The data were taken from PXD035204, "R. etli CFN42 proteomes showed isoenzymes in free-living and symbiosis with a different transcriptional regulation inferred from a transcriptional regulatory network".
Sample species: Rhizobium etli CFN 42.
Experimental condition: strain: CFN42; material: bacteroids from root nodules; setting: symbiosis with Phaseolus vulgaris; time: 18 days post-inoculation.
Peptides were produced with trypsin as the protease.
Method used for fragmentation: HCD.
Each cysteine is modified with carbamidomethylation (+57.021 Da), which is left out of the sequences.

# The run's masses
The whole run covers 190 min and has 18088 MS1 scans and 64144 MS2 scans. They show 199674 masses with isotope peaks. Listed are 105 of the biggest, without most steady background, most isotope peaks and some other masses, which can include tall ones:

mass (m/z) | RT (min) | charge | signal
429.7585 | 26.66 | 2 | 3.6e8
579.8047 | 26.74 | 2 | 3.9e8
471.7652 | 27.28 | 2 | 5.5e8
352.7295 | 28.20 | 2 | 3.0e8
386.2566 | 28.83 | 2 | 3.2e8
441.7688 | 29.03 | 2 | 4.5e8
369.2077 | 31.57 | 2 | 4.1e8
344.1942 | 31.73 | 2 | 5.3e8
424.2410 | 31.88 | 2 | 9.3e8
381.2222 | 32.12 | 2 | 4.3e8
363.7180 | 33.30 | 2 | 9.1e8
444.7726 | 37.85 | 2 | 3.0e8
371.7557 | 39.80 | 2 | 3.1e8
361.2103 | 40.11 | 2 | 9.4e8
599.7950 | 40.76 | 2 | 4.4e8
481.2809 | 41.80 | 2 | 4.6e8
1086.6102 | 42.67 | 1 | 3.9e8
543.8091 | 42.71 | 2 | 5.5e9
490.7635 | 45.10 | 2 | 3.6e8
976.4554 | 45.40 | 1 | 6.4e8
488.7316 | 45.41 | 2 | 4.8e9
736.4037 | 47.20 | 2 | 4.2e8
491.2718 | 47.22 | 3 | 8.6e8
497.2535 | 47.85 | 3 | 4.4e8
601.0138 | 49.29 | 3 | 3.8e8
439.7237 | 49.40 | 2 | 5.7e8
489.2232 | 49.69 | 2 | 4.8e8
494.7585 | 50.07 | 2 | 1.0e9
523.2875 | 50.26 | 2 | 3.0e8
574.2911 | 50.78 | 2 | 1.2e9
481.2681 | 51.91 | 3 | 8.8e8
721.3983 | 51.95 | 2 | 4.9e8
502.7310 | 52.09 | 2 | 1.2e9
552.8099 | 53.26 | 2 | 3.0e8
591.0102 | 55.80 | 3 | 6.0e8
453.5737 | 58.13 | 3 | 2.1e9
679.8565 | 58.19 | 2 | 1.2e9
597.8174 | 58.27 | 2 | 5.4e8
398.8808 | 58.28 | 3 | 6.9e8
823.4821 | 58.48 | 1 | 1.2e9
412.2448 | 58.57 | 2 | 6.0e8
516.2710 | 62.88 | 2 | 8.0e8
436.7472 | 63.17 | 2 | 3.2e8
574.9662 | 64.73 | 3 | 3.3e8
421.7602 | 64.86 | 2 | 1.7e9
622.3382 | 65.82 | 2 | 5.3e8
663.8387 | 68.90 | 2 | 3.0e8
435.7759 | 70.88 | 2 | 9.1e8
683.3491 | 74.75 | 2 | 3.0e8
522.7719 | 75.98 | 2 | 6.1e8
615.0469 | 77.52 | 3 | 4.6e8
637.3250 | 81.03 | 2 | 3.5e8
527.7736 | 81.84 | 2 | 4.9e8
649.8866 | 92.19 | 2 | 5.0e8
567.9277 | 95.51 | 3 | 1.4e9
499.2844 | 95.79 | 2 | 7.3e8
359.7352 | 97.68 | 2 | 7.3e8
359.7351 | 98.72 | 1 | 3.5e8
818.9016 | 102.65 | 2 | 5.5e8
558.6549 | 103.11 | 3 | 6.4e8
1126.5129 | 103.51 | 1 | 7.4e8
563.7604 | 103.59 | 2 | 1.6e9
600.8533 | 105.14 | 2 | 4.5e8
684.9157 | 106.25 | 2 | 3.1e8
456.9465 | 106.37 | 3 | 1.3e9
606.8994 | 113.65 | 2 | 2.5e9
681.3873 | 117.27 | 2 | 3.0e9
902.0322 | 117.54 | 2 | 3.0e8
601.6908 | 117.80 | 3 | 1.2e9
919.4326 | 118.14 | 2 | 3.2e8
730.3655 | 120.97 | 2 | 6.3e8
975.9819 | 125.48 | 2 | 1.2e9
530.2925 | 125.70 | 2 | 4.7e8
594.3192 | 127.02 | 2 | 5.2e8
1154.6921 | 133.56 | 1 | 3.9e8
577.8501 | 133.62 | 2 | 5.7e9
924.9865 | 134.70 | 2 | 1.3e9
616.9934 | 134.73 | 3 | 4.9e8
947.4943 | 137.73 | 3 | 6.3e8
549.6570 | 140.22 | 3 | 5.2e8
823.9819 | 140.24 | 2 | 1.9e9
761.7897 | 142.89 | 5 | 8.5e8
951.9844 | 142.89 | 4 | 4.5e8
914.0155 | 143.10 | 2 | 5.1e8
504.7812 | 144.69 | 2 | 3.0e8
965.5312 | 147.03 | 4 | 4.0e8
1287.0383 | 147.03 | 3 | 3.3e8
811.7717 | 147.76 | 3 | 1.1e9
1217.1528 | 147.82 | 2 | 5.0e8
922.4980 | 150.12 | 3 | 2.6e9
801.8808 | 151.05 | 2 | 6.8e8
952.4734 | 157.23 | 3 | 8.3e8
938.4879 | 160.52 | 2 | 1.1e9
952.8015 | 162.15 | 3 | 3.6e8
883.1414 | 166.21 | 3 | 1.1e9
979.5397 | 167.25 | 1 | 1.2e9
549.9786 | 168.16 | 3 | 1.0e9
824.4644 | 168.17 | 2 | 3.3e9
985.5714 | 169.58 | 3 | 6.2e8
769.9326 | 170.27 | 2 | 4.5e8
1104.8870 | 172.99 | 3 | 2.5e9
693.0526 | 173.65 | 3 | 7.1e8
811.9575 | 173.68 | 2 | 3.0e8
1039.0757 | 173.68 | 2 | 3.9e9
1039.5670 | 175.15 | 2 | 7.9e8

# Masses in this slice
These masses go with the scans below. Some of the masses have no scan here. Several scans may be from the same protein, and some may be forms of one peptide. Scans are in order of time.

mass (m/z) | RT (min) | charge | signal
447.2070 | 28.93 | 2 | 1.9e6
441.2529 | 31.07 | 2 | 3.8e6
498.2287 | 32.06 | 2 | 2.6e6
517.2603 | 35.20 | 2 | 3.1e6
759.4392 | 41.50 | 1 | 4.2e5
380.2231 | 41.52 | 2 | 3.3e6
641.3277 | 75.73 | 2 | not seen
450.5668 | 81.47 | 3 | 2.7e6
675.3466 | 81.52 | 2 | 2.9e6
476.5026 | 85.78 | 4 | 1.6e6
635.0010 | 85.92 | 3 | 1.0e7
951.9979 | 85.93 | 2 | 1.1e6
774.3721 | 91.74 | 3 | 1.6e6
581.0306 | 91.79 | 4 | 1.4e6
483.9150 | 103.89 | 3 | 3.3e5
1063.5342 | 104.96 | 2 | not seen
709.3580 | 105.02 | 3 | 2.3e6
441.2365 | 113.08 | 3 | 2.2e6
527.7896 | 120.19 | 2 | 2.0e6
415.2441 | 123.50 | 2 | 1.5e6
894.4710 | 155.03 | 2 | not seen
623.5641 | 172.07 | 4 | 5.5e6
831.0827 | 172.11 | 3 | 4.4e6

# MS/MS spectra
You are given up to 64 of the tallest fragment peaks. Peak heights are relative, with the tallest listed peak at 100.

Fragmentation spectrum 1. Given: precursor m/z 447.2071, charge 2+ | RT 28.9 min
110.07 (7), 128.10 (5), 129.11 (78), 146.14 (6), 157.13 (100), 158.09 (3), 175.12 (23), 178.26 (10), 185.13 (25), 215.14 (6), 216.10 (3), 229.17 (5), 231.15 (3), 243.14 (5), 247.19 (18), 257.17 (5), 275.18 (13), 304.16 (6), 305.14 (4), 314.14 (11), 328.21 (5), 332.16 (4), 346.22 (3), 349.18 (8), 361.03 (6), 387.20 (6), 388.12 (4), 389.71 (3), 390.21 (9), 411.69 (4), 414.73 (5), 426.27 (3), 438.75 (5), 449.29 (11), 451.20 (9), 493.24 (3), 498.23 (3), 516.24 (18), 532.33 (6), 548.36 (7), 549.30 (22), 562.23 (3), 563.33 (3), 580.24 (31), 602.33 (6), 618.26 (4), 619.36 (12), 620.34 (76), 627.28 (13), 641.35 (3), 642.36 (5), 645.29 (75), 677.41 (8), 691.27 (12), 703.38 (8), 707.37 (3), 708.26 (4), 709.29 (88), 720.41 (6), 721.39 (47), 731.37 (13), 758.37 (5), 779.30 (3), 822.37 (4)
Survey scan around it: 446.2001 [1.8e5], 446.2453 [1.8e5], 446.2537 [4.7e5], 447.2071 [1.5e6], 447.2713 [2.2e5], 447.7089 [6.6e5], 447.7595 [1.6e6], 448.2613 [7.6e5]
Interpretation: ALEEM(+15.99)ER - 99%
Protein: Glutamate synthase [NADPH] large chain (gltB, Q2K4B4)
Assignments: 157.13 = a2, 709.29 = y5, 645.29 = y5-CH4SO, 580.24 = y4, 185.13 = b2, 175.12 = y1, 516.24 = y4-CH4SO, 691.27 = y5-H2O, 451.20 = y3, 387.20 = y3-CH4SO, 304.16 = y2, 758.37 = y6-CH4SO, 822.37 = y6, 411.69 = y6++, 158.09 = y1-NH3, 562.23 = y4-H2O

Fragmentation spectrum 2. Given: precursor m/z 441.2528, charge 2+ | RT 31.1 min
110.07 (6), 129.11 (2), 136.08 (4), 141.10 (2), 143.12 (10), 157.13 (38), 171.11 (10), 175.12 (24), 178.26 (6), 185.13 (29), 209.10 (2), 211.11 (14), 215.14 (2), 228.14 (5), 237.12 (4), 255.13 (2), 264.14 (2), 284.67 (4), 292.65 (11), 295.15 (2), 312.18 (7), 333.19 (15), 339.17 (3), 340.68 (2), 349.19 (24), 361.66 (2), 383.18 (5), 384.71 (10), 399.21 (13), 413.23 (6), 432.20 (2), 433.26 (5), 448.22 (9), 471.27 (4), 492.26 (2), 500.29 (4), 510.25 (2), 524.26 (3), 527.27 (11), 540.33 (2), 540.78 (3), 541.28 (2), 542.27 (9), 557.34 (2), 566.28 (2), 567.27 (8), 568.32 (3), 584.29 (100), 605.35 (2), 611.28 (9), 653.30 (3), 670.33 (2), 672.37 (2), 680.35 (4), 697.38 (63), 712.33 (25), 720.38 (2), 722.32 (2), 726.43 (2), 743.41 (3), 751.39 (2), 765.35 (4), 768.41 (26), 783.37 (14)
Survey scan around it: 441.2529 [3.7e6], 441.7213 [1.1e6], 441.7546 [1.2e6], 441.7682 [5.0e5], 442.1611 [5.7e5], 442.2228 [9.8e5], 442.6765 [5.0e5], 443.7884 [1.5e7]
Interpretation: LAIGQSHR - 99%
Protein: Probable transcriptional regulator protein, TetR family (RHE_CH02745, Q2K6M1)
Assignments: 584.29 = y5, 697.38 = y6, 157.13 = a2, 185.13 = b2, 768.41 = y7, 175.12 = y1, 349.19 = y6++, 399.21 = y3, 527.27 = y4, 292.65 = y5++, 143.12 = int(IG-CO), 384.71 = y7++, 171.11 = int(IG), 567.27 = y5-NH3, 312.18 = y2, 110.07 = Imm-H, 680.35 = y6-NH3, 264.14 = y4++, 566.28 = y5-H2O, 295.15 = y2-NH3, 255.13 = y4-H2O++, 751.39 = y7-NH3, 510.25 = y4-NH3, 340.68 = y6-NH3++

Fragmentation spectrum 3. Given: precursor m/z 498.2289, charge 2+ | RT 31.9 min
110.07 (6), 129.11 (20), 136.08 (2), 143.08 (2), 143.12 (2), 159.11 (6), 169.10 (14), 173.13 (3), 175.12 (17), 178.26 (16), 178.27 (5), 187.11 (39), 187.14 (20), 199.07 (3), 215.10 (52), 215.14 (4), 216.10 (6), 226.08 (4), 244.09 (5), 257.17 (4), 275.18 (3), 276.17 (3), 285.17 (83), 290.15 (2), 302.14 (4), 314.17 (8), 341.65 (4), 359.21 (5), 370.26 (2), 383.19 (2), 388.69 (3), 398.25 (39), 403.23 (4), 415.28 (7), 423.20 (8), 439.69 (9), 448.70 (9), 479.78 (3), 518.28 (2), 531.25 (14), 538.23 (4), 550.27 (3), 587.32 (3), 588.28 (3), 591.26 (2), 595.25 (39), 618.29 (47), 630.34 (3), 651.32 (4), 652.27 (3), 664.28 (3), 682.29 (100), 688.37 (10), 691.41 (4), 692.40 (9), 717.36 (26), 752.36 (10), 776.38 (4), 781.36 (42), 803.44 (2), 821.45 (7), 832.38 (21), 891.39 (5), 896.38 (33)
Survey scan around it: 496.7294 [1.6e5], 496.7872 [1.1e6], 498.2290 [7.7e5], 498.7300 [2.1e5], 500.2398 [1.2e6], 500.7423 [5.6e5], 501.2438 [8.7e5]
Interpretation: VDVSGDM(+15.99)TR - 99%
Protein: Glutamate synthase [NADPH] large chain (gltB, Q2K4B4)
Assignments: 682.29 = y6, 215.10 = b2, 618.29 = y6-CH4SO, 781.36 = y7, 595.25 = y5, 187.11 = a2, 896.38 = y8, 832.38 = y8-CH4SO, 175.12 = y1, 531.25 = y5-CH4SO, 448.70 = y8++, 314.17 = b3, 423.20 = y3, 359.21 = y3-CH4SO, 538.23 = y4, 302.14 = int(DVS), 341.65 = y6++, 664.28 = y6-H2O, 276.17 = y2, 383.19 = b4-H2O

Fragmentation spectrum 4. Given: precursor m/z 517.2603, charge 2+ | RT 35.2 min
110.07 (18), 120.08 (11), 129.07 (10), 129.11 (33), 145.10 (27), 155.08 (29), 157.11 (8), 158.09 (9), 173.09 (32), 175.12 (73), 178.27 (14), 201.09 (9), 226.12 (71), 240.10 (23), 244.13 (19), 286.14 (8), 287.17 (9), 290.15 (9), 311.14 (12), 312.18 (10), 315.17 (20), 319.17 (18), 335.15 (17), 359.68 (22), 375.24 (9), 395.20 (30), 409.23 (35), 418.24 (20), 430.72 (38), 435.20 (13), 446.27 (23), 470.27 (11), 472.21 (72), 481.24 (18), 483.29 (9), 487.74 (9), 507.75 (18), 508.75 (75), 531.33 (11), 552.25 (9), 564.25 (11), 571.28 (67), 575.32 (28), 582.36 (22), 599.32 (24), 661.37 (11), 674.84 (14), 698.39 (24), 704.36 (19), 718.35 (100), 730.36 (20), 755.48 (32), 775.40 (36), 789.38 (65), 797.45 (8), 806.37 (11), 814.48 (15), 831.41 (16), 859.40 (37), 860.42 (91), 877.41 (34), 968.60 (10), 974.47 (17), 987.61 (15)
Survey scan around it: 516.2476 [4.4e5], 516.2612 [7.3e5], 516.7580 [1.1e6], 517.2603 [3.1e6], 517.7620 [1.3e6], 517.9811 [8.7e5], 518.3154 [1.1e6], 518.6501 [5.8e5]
Interpretation: RALEEMER - 99%
Protein: Glutamate synthase [NADPH] large chain (gltB, Q2K4B4)
Assignments: 508.75 = precursor-NH3++, 175.12 = y1, 859.40 = b7, 877.41 = y7, 599.32 = b5, 730.36 = b6, 831.41 = a7, 435.20 = y3, 806.37 = y6, 564.25 = y4, 470.27 = b4, 158.09 = y1-NH3, 157.11 = y1-H2O

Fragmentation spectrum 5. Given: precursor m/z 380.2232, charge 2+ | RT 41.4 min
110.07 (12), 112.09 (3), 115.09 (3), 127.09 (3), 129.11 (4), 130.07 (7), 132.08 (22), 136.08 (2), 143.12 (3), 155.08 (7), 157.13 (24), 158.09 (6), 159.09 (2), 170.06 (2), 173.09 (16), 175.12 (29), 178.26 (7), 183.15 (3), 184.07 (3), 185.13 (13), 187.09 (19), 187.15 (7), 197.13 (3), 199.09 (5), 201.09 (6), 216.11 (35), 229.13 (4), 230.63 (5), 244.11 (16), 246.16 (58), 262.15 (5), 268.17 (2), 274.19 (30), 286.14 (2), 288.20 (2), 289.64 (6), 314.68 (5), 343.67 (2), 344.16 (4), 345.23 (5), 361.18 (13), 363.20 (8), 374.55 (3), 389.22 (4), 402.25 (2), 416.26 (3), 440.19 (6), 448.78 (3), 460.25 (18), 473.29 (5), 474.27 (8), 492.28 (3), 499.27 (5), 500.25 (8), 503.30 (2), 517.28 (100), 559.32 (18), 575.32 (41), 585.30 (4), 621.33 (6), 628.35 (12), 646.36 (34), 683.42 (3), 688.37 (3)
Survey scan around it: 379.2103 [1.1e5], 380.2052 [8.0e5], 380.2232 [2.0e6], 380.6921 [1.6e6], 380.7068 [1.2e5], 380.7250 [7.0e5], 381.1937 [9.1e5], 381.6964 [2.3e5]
Interpretation: IATIDAR - 99%
Protein: non-reducing end alpha-L-arabinofuranosidase (RHE_PE00195, Q2K0I6)
Assignments: 246.16 = y2, 575.32 = y5, 646.36 = y6, 175.12 = y1, 157.13 = a2, 361.18 = y3, 185.13 = b2, 628.35 = y6-H2O, 474.27 = y4, 158.09 = y1-NH3, 314.68 = y6-H2O++, 344.16 = y3-NH3, 229.13 = y2-NH3, 112.09 = Imm-R-NH3, 268.17 = b3-H2O

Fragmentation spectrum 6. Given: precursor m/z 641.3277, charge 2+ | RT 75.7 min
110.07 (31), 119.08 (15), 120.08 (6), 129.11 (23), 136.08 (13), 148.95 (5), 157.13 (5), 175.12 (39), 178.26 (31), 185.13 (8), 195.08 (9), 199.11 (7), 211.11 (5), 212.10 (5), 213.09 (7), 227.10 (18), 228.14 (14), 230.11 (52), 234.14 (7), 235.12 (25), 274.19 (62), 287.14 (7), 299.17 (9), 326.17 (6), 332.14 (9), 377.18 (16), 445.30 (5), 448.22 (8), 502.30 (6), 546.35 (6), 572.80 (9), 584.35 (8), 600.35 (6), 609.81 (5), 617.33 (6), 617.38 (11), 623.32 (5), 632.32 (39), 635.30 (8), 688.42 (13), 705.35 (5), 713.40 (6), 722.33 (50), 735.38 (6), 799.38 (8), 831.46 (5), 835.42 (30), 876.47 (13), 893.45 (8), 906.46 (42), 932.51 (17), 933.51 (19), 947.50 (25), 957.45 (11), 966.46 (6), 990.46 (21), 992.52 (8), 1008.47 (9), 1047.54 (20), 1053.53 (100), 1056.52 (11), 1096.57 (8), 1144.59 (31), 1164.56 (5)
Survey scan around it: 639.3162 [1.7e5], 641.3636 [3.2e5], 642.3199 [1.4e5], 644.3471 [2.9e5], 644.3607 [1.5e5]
Interpretation: HPDTTLDLDVR - 99%
Protein: non-reducing end alpha-L-arabinofuranosidase (RHE_PE00195, Q2K0I6)
Assignments: 274.19 = y2, 632.32 = precursor-H2O++, 175.12 = y1, 110.07 = Imm-H, 1144.59 = y10, 235.12 = b2, 990.46 = b9-H2O, 1047.54 = y9, 933.51 = y8 iso1, 932.51 = y8, 1008.47 = b9, 332.14 = b3-H2O, 572.80 = y10++, 617.33 = y5, 502.30 = y4, 831.46 = y7
Probably co-isolated: TQFAISTEETR (2+), giving 230.11 = b2, 377.18 = b3, 448.22 = b4, 635.30 = y5, 722.33 = y6, 835.42 = y7, 906.46 = y8, 1053.53 = y9

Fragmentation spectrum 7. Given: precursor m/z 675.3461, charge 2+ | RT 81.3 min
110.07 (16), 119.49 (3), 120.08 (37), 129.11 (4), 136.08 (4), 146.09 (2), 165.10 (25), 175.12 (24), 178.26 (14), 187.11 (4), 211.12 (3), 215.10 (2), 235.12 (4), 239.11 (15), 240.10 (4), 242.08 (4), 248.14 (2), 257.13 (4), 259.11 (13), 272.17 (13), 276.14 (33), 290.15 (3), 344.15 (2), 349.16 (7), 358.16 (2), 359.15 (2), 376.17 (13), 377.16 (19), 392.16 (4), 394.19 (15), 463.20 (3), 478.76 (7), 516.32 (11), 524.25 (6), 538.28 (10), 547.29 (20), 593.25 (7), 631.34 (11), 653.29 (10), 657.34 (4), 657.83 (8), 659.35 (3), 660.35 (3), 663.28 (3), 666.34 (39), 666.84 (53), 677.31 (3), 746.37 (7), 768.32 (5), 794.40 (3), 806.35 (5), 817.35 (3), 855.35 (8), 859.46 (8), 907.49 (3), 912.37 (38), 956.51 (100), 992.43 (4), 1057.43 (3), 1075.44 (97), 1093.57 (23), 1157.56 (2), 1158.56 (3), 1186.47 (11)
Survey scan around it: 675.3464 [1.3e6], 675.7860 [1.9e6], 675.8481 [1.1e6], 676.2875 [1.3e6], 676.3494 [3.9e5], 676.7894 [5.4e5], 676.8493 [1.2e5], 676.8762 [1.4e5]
Interpretation: QQHPIDDILDR - 99%
Protein: Glutamate synthase [NADPH] large chain (gltB, Q2K4B4)
Assignments: 956.51 = y8, 666.84 = precursor-NH3++, 666.34 = precursor-H2O++, 175.12 = y1, 1093.57 = y9, 547.29 = y9++, 377.16 = b3-NH3, 110.07 = Imm-H, 239.11 = b2-H2O, 394.19 = b3, 376.17 = b3-H2O, 516.32 = y4, 631.34 = y5, 538.28 = y9-H2O++, 859.46 = y7, 746.37 = y6, 478.76 = y8++, 257.13 = b2, 235.12 = int(HP), 240.10 = b2-NH3, 817.35 = b7-NH3, 1158.56 = b10-NH3, 290.15 = y2, 344.15 = int(IDD), 1157.56 = b10-H2O

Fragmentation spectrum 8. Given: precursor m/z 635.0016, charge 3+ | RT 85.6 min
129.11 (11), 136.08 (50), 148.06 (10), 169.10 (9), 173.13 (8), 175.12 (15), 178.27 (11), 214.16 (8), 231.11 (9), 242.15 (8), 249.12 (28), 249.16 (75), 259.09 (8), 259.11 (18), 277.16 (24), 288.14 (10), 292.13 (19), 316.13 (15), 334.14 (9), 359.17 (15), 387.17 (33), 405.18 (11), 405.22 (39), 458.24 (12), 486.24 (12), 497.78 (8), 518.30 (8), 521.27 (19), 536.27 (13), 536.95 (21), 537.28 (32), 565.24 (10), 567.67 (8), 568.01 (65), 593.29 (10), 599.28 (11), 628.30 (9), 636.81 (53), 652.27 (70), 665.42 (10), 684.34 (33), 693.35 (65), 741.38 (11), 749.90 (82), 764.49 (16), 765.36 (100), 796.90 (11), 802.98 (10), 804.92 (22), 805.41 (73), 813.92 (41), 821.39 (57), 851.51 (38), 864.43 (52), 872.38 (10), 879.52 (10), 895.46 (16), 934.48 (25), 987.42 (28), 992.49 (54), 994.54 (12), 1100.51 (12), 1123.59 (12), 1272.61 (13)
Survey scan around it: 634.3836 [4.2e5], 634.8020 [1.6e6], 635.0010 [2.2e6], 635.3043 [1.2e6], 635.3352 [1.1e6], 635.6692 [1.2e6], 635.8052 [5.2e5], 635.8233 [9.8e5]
Interpretation: LYQLISNHLHYTGSTR - 99%
Protein: Glutamate synthase [NADPH] large chain (gltB, Q2K4B4)
Assignments: 749.90 = y13++, 249.16 = a2, 805.41 = b14-H2O++, 693.35 = y12++, 821.39 = y7, 636.81 = y11++, 136.08 = Imm-Y, 813.92 = y14++, 405.22 = b3, 684.34 = y6, 934.48 = y8, 277.16 = b2, 804.92 = y14-H2O++, 292.13 = int(YQ), 521.27 = y5, 895.46 = y15++, 175.12 = y1, 536.27 = y9++, 1272.61 = y11, 741.38 = y13-NH3++, 593.29 = y10++, 628.30 = y11-NH3++, 214.16 = int(QL-CO), 518.30 = b4, 242.15 = int(QL)
Probably co-isolated: EFGAVISCETR (2+), giving 334.14 = b3, 405.18 = b4, 565.24 = y4, 652.27 = y5, 765.36 = y6, 864.43 = y7, 992.49 = y9

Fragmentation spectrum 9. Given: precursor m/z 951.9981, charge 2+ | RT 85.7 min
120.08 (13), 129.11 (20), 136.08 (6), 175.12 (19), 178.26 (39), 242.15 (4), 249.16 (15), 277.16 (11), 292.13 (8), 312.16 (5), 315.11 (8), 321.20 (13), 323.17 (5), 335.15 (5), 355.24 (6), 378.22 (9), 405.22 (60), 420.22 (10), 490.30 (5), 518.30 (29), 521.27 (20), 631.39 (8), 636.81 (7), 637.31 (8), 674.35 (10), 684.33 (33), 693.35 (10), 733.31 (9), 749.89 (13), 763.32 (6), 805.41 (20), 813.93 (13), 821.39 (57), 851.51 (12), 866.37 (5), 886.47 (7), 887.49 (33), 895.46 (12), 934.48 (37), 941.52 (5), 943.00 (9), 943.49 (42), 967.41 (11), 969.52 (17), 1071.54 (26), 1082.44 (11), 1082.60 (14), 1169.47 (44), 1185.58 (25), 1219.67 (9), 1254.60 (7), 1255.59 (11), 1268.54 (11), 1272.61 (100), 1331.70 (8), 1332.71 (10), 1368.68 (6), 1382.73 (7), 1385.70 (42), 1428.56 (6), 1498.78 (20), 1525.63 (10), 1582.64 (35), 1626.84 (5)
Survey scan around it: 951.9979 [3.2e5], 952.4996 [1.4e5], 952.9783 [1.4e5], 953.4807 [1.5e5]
Same neutral mass as scan 8, at another charge and at about the same time. The peaks in common include that scan's y7, y8, y11, y11++, y12++, y13++, y14++ and y15++.
Interpretation: LYQLISNHLHYTGSTR - 99%
Protein: Glutamate synthase [NADPH] large chain (gltB, Q2K4B4)
Assignments: 1272.61 = y11, 405.22 = b3, 821.39 = y7, 943.49 = precursor-NH3++, 1385.70 = y12, 934.48 = y8, 684.33 = y6, 518.30 = b4, 1071.54 = y9, 1185.58 = y10, 805.41 = b14-H2O++, 521.27 = y5, 1498.78 = y13, 175.12 = y1, 969.52 = b8, 249.16 = a2, 1082.60 = b9, 749.89 = y13++, 813.93 = y14++, 895.46 = y15++, 277.16 = b2, 1255.59 = y11-NH3, 693.35 = y12++, 420.22 = y4, 1219.67 = b10, 943.00 = precursor-H2O++, 292.13 = int(YQ), 631.39 = b5, 637.31 = y11++ iso1, 636.81 = y11++, 1382.73 = b11, 1254.60 = y11-H2O, 355.24 = int(QLI), 136.08 = Imm-Y, 1368.68 = y12-NH3, 941.52 = a8, 490.30 = a4, 1626.84 = y14, 242.15 = int(QL)

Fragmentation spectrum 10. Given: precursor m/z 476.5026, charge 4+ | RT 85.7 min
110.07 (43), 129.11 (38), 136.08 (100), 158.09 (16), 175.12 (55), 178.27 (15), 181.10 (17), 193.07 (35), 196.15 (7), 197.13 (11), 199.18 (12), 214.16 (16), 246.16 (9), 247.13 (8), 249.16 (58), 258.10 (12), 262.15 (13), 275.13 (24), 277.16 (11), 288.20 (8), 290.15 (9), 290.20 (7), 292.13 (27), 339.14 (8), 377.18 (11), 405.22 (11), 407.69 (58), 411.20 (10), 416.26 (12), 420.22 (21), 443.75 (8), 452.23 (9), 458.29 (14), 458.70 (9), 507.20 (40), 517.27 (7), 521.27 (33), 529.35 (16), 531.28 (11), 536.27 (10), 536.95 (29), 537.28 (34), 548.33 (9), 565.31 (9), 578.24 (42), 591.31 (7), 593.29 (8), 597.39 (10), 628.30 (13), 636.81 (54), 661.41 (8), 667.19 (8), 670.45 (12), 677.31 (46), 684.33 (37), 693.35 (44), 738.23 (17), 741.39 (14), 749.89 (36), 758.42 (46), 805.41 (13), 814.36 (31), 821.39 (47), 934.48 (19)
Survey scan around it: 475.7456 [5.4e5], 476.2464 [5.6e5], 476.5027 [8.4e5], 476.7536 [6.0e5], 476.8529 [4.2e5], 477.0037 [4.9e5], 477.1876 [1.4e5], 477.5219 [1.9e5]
Same neutral mass as scan 9, at another charge and at about the same time. Shared peaks include scan 9's y4, y5, y6, y7, y8, y11++, y12++ and y13++.
Interpretation: LYQLISNHLHYTGSTR - 99%
Protein: Glutamate synthase [NADPH] large chain (gltB, Q2K4B4)
Assignments: 136.08 = Imm-Y, 249.16 = a2, 175.12 = y1, 636.81 = y11++, 821.39 = y7, 693.35 = y12++, 110.07 = Imm-H, 684.33 = y6, 749.89 = y13++, 521.27 = y5, 292.13 = int(YQ), 420.22 = y4, 934.48 = y8, 158.09 = y1-NH3, 628.30 = y11-NH3++, 805.41 = b14-H2O++, 277.16 = b2, 405.22 = b3, 411.20 = y7++, 536.27 = y9++, 452.23 = int(ISNH), 593.29 = y10++, 339.14 = int(SNH)

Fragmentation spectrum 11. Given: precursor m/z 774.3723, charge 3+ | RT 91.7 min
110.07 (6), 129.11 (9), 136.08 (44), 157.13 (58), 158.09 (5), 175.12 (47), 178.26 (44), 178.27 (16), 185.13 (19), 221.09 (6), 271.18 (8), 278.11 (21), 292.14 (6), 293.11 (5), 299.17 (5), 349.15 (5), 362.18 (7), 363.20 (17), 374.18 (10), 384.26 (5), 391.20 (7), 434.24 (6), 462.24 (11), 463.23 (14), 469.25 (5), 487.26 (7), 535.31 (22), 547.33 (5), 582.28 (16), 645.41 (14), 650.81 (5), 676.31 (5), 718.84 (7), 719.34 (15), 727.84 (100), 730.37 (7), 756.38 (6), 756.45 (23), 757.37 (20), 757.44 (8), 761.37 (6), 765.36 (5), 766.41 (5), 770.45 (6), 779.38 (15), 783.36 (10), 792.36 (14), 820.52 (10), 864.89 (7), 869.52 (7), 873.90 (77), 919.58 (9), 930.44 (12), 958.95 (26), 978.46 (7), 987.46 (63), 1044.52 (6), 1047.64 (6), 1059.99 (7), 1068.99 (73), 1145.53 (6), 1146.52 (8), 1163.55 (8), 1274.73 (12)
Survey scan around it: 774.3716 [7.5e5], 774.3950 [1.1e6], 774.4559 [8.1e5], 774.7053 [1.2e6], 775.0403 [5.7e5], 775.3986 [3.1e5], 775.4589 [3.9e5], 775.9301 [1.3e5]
Interpretation: AIYGGIYEPGHPTADEDGFRR - 99%
Protein: non-reducing end alpha-L-arabinofuranosidase (RHE_PE00195, Q2K0I6)
Assignments: 727.84 = y13++, 873.90 = y15++, 1068.99 = y19++, 987.46 = y18++, 157.13 = a2, 175.12 = y1, 136.08 = Imm-Y, 958.95 = y17++, 535.31 = y4, 278.11 = int(YGG), 185.13 = b2, 582.28 = y10++, 719.34 = y13-NH3++, 779.38 = y6, 792.36 = y14++, 930.44 = y16++, 462.24 = b5, 783.36 = y14-H2O++, 1163.55 = y10, 1146.52 = y10-NH3, 978.46 = y18-H2O++, 391.20 = int(IYGG), 864.89 = y15-H2O++, 1059.99 = y19-H2O++, 718.84 = y13-H2O++, 434.24 = a5, 761.37 = y6-H2O, 110.07 = Imm-H, 221.09 = int(YG), 1145.53 = y10-H2O, 292.14 = int(PGH), 650.81 = y11++, 293.11 = int(YE), 158.09 = y1-NH3

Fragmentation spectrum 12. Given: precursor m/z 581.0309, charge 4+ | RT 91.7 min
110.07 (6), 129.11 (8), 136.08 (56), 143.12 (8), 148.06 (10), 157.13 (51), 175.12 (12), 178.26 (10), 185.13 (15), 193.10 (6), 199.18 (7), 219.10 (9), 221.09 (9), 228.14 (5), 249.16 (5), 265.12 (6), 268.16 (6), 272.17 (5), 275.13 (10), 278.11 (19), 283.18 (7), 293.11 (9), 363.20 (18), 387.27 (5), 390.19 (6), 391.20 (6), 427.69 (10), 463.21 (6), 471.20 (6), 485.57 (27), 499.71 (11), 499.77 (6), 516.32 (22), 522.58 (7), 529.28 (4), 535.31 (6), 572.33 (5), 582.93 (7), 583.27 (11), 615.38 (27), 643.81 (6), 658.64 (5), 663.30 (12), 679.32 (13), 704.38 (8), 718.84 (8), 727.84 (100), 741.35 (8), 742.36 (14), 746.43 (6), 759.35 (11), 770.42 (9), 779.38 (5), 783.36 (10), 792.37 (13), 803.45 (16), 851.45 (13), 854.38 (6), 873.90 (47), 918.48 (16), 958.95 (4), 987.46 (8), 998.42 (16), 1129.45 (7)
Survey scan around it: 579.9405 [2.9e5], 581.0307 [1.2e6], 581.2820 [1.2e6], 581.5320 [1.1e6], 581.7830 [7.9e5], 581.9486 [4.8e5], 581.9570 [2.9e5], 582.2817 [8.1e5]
The same neutral mass as scan 11, at another charge and at about the same time. Shared peaks include scan 11's y1, y4, y6, y13++, y14++, y15++, y17++ and y18++.
Interpretation: AIYGGIYEPGHPTADEDGFRR - 99%
Protein: non-reducing end alpha-L-arabinofuranosidase (RHE_PE00195, Q2K0I6)
Assignments: 727.84 = y13++, 136.08 = Imm-Y, 157.13 = a2, 873.90 = y15++, 485.57 = y13+++, 278.11 = int(YGG), 185.13 = b2, 792.37 = y14++, 679.32 = y12++, 175.12 = y1, 583.27 = y15+++ iso1, 783.36 = y14-H2O++, 293.11 = int(YE), 221.09 = int(YG), 718.84 = y13-H2O++, 987.46 = y18++, 582.93 = y15+++, 535.31 = y4, 110.07 = Imm-H, 391.20 = int(IYGG), 268.16 = y4++, 265.12 = int(YE-CO), 193.10 = int(YG-CO), 390.19 = y6++, 228.14 = int(GGI), 658.64 = y18+++, 779.38 = y6, 958.95 = y17++
Probably co-isolated: HHPYAGYDGMVELVR (3+), giving 275.13 = b2, 387.27 = y3, 516.32 = y4, 615.38 = y5, 663.30 = b6, 746.43 = y6, 803.45 = y7, 918.48 = y8, 998.42 = b9, 1129.45 = b10

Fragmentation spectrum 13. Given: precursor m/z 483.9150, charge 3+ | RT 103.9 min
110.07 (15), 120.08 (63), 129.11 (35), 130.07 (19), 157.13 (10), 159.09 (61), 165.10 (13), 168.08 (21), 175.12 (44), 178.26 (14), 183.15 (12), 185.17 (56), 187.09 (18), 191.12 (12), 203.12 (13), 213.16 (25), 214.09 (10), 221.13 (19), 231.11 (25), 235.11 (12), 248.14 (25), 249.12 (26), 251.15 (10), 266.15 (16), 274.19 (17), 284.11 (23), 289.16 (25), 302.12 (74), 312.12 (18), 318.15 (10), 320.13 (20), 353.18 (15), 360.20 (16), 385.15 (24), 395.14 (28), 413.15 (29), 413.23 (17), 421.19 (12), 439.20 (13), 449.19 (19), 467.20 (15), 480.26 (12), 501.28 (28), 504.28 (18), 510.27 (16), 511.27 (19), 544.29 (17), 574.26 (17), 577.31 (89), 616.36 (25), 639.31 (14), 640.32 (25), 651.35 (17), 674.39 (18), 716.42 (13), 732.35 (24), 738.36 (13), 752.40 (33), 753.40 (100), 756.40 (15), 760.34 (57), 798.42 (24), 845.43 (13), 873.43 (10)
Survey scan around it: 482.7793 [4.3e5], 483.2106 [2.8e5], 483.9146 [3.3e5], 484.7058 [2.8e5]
Interpretation: RGTDGSWIPAFSR - 80%
Protein: Probable oxidoreductase protein, aldo-keto aldolase family (RHE_PC00204, Q2K1P9), if the peptide is right
Assignments: 577.31 = y5, 120.08 = Imm-F, 159.09 = Imm-W, 760.34 = b7, 175.12 = y1, 289.16 = y5++, 732.35 = a7, 574.26 = b6, 845.43 = a8, 480.26 = y4, 873.43 = b8

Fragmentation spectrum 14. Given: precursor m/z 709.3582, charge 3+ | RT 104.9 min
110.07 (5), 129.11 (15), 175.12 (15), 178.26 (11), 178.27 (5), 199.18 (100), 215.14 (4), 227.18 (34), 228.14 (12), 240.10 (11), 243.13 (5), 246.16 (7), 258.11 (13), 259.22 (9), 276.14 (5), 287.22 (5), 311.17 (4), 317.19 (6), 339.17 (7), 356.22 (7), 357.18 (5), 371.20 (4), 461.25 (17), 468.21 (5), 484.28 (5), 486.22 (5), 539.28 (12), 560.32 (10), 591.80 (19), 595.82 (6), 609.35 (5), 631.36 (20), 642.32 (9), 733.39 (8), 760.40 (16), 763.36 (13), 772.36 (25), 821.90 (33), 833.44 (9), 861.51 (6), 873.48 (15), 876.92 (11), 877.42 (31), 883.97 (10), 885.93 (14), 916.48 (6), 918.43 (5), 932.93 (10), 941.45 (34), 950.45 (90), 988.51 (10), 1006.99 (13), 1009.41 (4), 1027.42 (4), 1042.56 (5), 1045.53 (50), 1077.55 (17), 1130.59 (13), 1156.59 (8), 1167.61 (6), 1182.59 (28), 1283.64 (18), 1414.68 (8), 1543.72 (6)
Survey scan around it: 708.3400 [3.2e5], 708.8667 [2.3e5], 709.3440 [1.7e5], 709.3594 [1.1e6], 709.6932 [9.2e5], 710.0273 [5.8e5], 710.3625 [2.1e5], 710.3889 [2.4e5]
Interpretation: LIEQVEMTHGDLEAVNTAR - 99%
Protein: non-reducing end alpha-L-arabinofuranosidase (RHE_PE00195, Q2K0I6)
Assignments: 199.18 = a2, 950.45 = y17++, 1045.53 = y10, 227.18 = b2, 941.45 = y17-H2O++, 821.90 = y15++, 877.42 = y16-NH3++, 1182.59 = y11, 772.36 = y14++, 631.36 = y6, 591.80 = y11++, 1283.64 = y12, 461.25 = y4, 760.40 = y7, 873.48 = y8, 175.12 = y1, 885.93 = y16++, 258.11 = int(EQ), 1006.99 = y18++, 763.36 = y14-H2O++, 228.14 = int(QV), 876.92 = y16-H2O++, 240.10 = int(EQ-H2O), 560.32 = y5, 988.51 = y9, 642.32 = y12++, 1414.68 = y13, 339.17 = int(EQV-H2O), 246.16 = y2, 356.22 = b3, 1543.72 = y14, 486.22 = int(EQVE), 357.18 = int(EQV), 484.28 = b4, 110.07 = Imm-H, 243.13 = int(IE), 215.14 = int(IE-CO), 371.20 = int(IEQ)

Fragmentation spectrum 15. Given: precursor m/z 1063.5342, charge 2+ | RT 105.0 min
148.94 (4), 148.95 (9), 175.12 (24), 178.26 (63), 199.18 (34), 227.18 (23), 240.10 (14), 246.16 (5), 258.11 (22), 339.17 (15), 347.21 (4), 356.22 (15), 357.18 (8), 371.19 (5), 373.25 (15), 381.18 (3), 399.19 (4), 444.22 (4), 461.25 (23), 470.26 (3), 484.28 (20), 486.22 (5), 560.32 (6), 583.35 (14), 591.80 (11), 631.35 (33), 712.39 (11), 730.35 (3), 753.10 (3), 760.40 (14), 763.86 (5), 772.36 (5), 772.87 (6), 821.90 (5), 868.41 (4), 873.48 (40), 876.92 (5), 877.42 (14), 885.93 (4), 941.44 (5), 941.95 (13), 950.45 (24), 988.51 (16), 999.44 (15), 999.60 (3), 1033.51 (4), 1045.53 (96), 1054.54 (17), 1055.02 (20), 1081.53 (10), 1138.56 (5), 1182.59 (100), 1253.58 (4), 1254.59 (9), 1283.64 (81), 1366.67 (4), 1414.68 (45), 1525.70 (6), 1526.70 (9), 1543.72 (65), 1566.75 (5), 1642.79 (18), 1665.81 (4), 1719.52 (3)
The same neutral mass as scan 14, in a different charge state and at about the same time. The peaks in common include scan 14's y11++, y12, y13, y14, y14++, y15++, y16++ and y17++.
Interpretation: LIEQVEMTHGDLEAVNTAR - 99%
Protein: non-reducing end alpha-L-arabinofuranosidase (RHE_PE00195, Q2K0I6)
Assignments: 1182.59 = y11, 1045.53 = y10, 1283.64 = y12, 1543.72 = y14, 1414.68 = y13, 873.48 = y8, 199.18 = a2, 631.35 = y6, 950.45 = y17++, 175.12 = y1, 227.18 = b2, 461.25 = y4, 258.11 = int(EQ), 1055.02 = precursor-NH3++, 484.28 = b4, 1642.79 = y15, 1054.54 = precursor-H2O++, 988.51 = y9, 356.22 = b3, 339.17 = int(EQV-H2O), 240.10 = int(EQ-H2O), 877.42 = y16-NH3++, 760.40 = y7, 583.35 = b5, 591.80 = y11++, 712.39 = b6, 1081.53 = b9, 1526.70 = y14-NH3, 357.18 = int(EQV), 772.87 = y14++ iso1, 1525.70 = y14-H2O, 560.32 = y5, 371.19 = int(IEQ), 763.86 = y14-NH3++, 772.36 = y14++, 486.22 = int(EQVE), 821.90 = y15++, 1566.75 = b14, 876.92 = y16-H2O++, 1138.56 = b10, 941.44 = y17-H2O++, 246.16 = y2, 1665.81 = b15, 1253.58 = b11, 347.21 = y3, 444.22 = y4-NH3, 1366.67 = b12, 885.93 = y16++, 470.26 = int(IEQV)

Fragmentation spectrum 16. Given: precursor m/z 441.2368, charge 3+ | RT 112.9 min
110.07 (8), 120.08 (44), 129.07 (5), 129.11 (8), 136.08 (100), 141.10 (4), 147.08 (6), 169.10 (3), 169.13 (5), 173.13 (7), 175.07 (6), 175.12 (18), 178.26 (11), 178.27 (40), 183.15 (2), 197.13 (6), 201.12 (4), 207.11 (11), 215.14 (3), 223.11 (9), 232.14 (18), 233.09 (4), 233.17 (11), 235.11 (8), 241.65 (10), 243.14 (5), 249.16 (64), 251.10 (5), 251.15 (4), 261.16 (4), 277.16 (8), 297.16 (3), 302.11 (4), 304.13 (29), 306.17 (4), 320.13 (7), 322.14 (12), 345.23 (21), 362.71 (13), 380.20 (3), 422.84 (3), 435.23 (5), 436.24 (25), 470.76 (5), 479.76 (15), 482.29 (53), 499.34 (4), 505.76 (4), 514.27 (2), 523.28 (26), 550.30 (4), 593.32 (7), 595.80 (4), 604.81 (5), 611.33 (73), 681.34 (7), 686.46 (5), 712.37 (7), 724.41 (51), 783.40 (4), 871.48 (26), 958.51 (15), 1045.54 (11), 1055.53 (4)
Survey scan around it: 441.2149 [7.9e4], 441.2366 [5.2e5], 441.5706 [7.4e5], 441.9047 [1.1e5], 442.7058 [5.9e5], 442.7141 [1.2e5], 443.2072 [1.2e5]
Interpretation: LYSSFLEHLGR - 99%
Protein: non-reducing end alpha-L-arabinofuranosidase (RHE_PE00195, Q2K0I6)
Assignments: 136.08 = Imm-Y, 611.33 = y5, 249.16 = a2, 482.29 = y4, 724.41 = y6, 120.08 = Imm-F, 304.13 = int(SSF-H2O), 871.48 = y7, 523.28 = y9++, 436.24 = y7++, 345.23 = y3, 232.14 = y2, 175.12 = y1, 958.51 = y8, 479.76 = y8++, 362.71 = y6++, 322.14 = int(SSF), 233.17 = int(FL-CO), 1045.54 = y9, 207.11 = int(SF-CO), 241.65 = y4++, 223.11 = int(YS-CO), 110.07 = Imm-H, 235.11 = int(SF), 277.16 = b2, 593.32 = y5-H2O, 175.07 = int(SS), 147.08 = int(SS-CO), 604.81 = y10++, 435.23 = int(SSFL), 251.10 = int(YS), 243.14 = int(LE), 470.76 = y8-H2O++, 261.16 = int(FL), 251.15 = int(HL), 306.17 = y5++, 595.80 = y10-H2O++, 233.09 = int(YS-H2O), 215.14 = int(LE-CO), 297.16 = y5-H2O++, 380.20 = int(LEH), 514.27 = y9-H2O++

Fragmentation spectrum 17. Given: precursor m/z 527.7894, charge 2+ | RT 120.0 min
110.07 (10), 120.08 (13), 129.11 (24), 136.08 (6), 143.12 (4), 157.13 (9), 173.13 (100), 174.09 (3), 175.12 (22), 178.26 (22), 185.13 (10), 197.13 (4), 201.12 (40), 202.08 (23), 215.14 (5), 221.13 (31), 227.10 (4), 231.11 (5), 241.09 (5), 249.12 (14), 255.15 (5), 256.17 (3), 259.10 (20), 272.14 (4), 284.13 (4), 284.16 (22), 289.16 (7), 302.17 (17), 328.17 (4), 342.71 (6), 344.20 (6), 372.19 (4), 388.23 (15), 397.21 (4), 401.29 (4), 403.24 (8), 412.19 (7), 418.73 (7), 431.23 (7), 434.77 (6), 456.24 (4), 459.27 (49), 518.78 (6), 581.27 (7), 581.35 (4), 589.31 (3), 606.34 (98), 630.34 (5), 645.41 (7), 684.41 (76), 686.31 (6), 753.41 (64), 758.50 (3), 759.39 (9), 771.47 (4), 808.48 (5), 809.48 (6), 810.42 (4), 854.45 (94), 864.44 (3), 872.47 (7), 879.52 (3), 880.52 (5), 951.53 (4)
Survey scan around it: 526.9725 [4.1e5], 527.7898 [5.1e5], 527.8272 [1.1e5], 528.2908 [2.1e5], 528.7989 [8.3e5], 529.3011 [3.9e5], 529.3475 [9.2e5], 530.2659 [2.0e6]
Interpretation: SLTFFAVNR - 99%
Protein: non-reducing end alpha-L-arabinofuranosidase (RHE_PE00195, Q2K0I6)
Assignments: 173.13 = a2, 606.34 = y5, 854.45 = y7, 753.41 = y6, 459.27 = y4, 201.12 = b2, 221.13 = int(TF-CO), 175.12 = y1, 284.16 = b3-H2O, 302.17 = b3, 388.23 = y3, 249.12 = int(TF), 120.08 = Imm-F, 289.16 = y2, 431.23 = b4-H2O, 418.73 = y7-H2O++, 518.78 = precursor-H2O++, 231.11 = int(TF-H2O), 215.14 = int(LT), 197.13 = int(LT-H2O), 272.14 = y2-NH3, 589.31 = y5-NH3

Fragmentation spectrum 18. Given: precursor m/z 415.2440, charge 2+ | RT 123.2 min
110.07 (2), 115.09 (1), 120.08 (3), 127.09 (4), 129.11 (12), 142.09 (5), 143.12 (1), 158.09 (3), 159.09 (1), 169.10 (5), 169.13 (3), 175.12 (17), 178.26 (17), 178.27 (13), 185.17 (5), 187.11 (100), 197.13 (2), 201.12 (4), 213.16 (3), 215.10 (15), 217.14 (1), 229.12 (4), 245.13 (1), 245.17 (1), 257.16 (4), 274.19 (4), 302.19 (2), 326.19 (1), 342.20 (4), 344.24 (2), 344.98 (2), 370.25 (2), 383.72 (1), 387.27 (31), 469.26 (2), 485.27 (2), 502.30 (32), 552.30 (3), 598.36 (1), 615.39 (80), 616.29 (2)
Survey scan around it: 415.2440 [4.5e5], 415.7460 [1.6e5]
Interpretation: DVLDLVR - 99%
Protein: non-reducing end alpha-L-arabinofuranosidase (RHE_PE00195, Q2K0I6)
Assignments: 187.11 = a2, 615.39 = y5, 502.30 = y4, 387.27 = y3, 175.12 = y1, 215.10 = b2, 185.17 = int(VL-CO), 229.12 = int(LD), 257.16 = y2-NH3, 274.19 = y2, 201.12 = int(LD-CO), 342.20 = int(LDL), 158.09 = y1-NH3, 213.16 = int(VL), 370.25 = y3-NH3, 485.27 = y4-NH3, 598.36 = y5-NH3

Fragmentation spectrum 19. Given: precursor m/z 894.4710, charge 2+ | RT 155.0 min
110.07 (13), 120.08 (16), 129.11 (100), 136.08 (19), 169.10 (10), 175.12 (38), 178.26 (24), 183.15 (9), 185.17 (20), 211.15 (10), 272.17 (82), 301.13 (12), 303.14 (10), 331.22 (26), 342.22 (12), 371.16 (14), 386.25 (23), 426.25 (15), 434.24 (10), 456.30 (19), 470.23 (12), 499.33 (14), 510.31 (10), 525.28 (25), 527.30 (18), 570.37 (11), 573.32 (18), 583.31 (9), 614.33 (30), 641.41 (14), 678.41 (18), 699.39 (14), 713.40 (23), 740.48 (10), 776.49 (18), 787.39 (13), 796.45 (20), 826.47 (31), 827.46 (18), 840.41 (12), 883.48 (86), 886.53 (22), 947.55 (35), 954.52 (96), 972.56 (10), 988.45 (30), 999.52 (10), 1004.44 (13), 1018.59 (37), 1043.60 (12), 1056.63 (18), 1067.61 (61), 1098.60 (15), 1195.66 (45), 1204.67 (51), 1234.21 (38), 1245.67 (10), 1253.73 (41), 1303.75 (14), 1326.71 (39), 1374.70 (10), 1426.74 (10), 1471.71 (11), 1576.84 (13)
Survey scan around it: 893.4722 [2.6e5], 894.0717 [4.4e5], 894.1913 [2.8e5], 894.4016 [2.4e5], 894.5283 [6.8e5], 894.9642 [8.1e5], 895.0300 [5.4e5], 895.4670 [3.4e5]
Interpretation: LGYGAMQLAGPGVFGPPR - 99%
Protein: Probable oxidoreductase protein, aldo-keto aldolase family (RHE_PC00204, Q2K1P9)
Assignments: 954.52 = y10, 883.48 = y9, 272.17 = y2, 1067.61 = y11, 1195.66 = y12, 1326.71 = y13, 175.12 = y1, 826.47 = y8, 136.08 = Imm-Y, 573.32 = y5, 120.08 = Imm-F, 426.25 = y4
Probably co-isolated: WNLEFTAVQPNLAER (2+), giving 301.13 = b2, 699.39 = y6, 1098.60 = y10, 1245.67 = y11, 1374.70 = y12

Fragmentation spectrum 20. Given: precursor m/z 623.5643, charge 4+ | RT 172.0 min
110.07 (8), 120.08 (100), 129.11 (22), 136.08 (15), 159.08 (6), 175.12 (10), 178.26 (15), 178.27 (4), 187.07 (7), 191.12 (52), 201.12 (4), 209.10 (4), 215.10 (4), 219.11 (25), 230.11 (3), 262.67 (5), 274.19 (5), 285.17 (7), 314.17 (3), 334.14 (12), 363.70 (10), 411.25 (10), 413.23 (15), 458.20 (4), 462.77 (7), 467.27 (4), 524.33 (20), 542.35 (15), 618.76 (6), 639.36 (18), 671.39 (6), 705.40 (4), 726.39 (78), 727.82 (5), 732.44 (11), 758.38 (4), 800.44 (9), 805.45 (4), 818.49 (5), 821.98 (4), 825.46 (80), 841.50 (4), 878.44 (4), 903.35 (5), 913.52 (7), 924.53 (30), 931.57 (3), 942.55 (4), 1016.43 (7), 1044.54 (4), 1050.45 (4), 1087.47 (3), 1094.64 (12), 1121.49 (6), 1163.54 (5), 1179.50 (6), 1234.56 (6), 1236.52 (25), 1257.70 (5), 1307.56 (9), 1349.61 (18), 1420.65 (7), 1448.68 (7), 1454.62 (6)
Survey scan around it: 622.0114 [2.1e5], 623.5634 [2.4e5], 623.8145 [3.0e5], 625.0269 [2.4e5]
Interpretation: FADADEAYHTLYGLVVSDLHVR - 99%
Protein: Probable transcriptional regulator protein, TetR family (RHE_CH02745, Q2K6M1)
Assignments: 120.08 = Imm-F, 825.46 = y7, 726.39 = y6, 191.12 = a2, 924.53 = y8, 219.11 = b2, 524.33 = y4, 639.36 = y5, 413.23 = y7++, 136.08 = Imm-Y, 1094.64 = y10, 334.14 = b3, 411.25 = y3, 175.12 = y1, 363.70 = y6++, 110.07 = Imm-H, 462.77 = y8++, 187.07 = int(AD), 159.08 = int(AD-CO), 1454.62 = b13, 727.82 = b13++, 262.67 = y4++, 1257.70 = y11, 274.19 = y2, 758.38 = y20+++

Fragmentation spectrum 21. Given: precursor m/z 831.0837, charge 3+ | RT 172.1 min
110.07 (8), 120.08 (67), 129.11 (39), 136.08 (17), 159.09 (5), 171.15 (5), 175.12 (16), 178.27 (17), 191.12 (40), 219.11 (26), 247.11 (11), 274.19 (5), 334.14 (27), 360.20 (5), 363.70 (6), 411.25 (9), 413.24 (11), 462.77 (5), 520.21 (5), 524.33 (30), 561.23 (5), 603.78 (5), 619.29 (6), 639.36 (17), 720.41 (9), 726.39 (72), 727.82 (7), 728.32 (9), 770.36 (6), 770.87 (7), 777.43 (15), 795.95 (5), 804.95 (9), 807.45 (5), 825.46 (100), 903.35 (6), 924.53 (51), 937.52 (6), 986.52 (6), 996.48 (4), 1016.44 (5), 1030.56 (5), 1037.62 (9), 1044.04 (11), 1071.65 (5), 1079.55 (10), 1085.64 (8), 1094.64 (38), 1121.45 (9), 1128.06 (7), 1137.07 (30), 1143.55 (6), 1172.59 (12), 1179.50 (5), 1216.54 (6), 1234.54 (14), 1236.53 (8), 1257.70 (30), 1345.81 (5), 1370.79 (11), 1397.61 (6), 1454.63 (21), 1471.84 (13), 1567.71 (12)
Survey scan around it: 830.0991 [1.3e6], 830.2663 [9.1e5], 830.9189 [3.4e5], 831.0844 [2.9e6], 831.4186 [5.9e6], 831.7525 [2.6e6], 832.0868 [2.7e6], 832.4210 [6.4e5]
Same neutral mass as scan 20, at another charge and at about the same time. Shared peaks include that scan's y6, y6++, y7, y7++, y8, y8++, y10 and y11.
Interpretation: FADADEAYHTLYGLVVSDLHVR - 99%
Protein: Probable transcriptional regulator protein, TetR family (RHE_CH02745, Q2K6M1)
Assignments: 825.46 = y7, 726.39 = y6, 120.08 = Imm-F, 924.53 = y8, 191.12 = a2, 1094.64 = y10, 1257.70 = y11, 524.33 = y4, 1137.07 = y20++, 334.14 = b3, 219.11 = b2, 1454.63 = b13, 136.08 = Imm-Y, 639.36 = y5, 175.12 = y1, 1234.54 = b11, 1471.84 = y13, 1172.59 = y21++, 1567.71 = b14, 413.24 = y7++, 1370.79 = y12, 1044.04 = y18++, 1079.55 = y19++, 804.95 = y14++, 411.25 = y3, 728.32 = b13++ iso1, 1121.45 = b10, 1037.62 = y9, 110.07 = Imm-H, 727.82 = b13++, 1128.06 = y20-H2O++, 1216.54 = b11-H2O, 1397.61 = b12, 986.52 = y17++, 363.70 = y6++, 274.19 = y2, 807.45 = y7-H2O, 462.77 = y8++, 561.23 = b10++, 795.95 = y14-H2O++, 520.21 = b5

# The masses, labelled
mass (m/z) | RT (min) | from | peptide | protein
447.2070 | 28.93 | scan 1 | ALEEM(+15.99)ER | gltB
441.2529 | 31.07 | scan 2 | LAIGQSHR | Probable transcriptional regulator protein, TetR family (Q2K6M1)
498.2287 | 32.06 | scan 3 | VDVSGDM(+15.99)TR | gltB
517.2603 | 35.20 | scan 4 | RALEEMER | gltB
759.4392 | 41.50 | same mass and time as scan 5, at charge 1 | IATIDAR | non-reducing end alpha-L-arabinofuranosidase (Q2K0I6)
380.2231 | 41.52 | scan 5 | IATIDAR | non-reducing end alpha-L-arabinofuranosidase (Q2K0I6)
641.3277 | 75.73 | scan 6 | HPDTTLDLDVR | non-reducing end alpha-L-arabinofuranosidase (Q2K0I6)
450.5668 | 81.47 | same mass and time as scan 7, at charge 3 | QQHPIDDILDR | gltB
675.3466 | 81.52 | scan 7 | QQHPIDDILDR | gltB
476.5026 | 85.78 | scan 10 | LYQLISNHLHYTGSTR | gltB
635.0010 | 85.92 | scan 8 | LYQLISNHLHYTGSTR | gltB
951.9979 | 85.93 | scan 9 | LYQLISNHLHYTGSTR | gltB
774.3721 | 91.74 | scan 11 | AIYGGIYEPGHPTADEDGFRR | non-reducing end alpha-L-arabinofuranosidase (Q2K0I6)
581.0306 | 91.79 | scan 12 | AIYGGIYEPGHPTADEDGFRR | non-reducing end alpha-L-arabinofuranosidase (Q2K0I6)
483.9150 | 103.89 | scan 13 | RGTDGSWIPAFSR (uncertain) | Probable oxidoreductase protein, aldo-keto aldolase family (Q2K1P9), if the peptide is right
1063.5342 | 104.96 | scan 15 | LIEQVEMTHGDLEAVNTAR | non-reducing end alpha-L-arabinofuranosidase (Q2K0I6)
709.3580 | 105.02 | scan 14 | LIEQVEMTHGDLEAVNTAR | non-reducing end alpha-L-arabinofuranosidase (Q2K0I6)
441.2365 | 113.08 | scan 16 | LYSSFLEHLGR | non-reducing end alpha-L-arabinofuranosidase (Q2K0I6)
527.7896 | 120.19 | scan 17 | SLTFFAVNR | non-reducing end alpha-L-arabinofuranosidase (Q2K0I6)
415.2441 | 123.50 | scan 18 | DVLDLVR | non-reducing end alpha-L-arabinofuranosidase (Q2K0I6)
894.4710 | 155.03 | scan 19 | LGYGAMQLAGPGVFGPPR | Probable oxidoreductase protein, aldo-keto aldolase family (Q2K1P9)
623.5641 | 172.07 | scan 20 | FADADEAYHTLYGLVVSDLHVR | Probable transcriptional regulator protein, TetR family (Q2K6M1)
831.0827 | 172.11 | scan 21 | FADADEAYHTLYGLVVSDLHVR | Probable transcriptional regulator protein, TetR family (Q2K6M1)

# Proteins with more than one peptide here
- Scans 1, 3, 4, 7, 8, 9 and 10: 5 peptides of Glutamate synthase [NADPH] large chain (gltB, Q2K4B4). These scans cover residues 1269-1279, 1504-1512, 1518-1533 and 1558-1565 of its 1573 residues.
- Scans 2, 20 and 21: 2 peptides of Probable transcriptional regulator protein, TetR family (RHE_CH02745, Q2K6M1). These scans cover residues 115-122 and 158-179 of its 218 residues.
- Scans 5, 6, 11, 12, 14, 15, 16, 17 and 18: 7 peptides of non-reducing end alpha-L-arabinofuranosidase (RHE_PE00195, Q2K0I6). These scans cover residues 13-58, 420-439 and 448-466 of its 502 residues.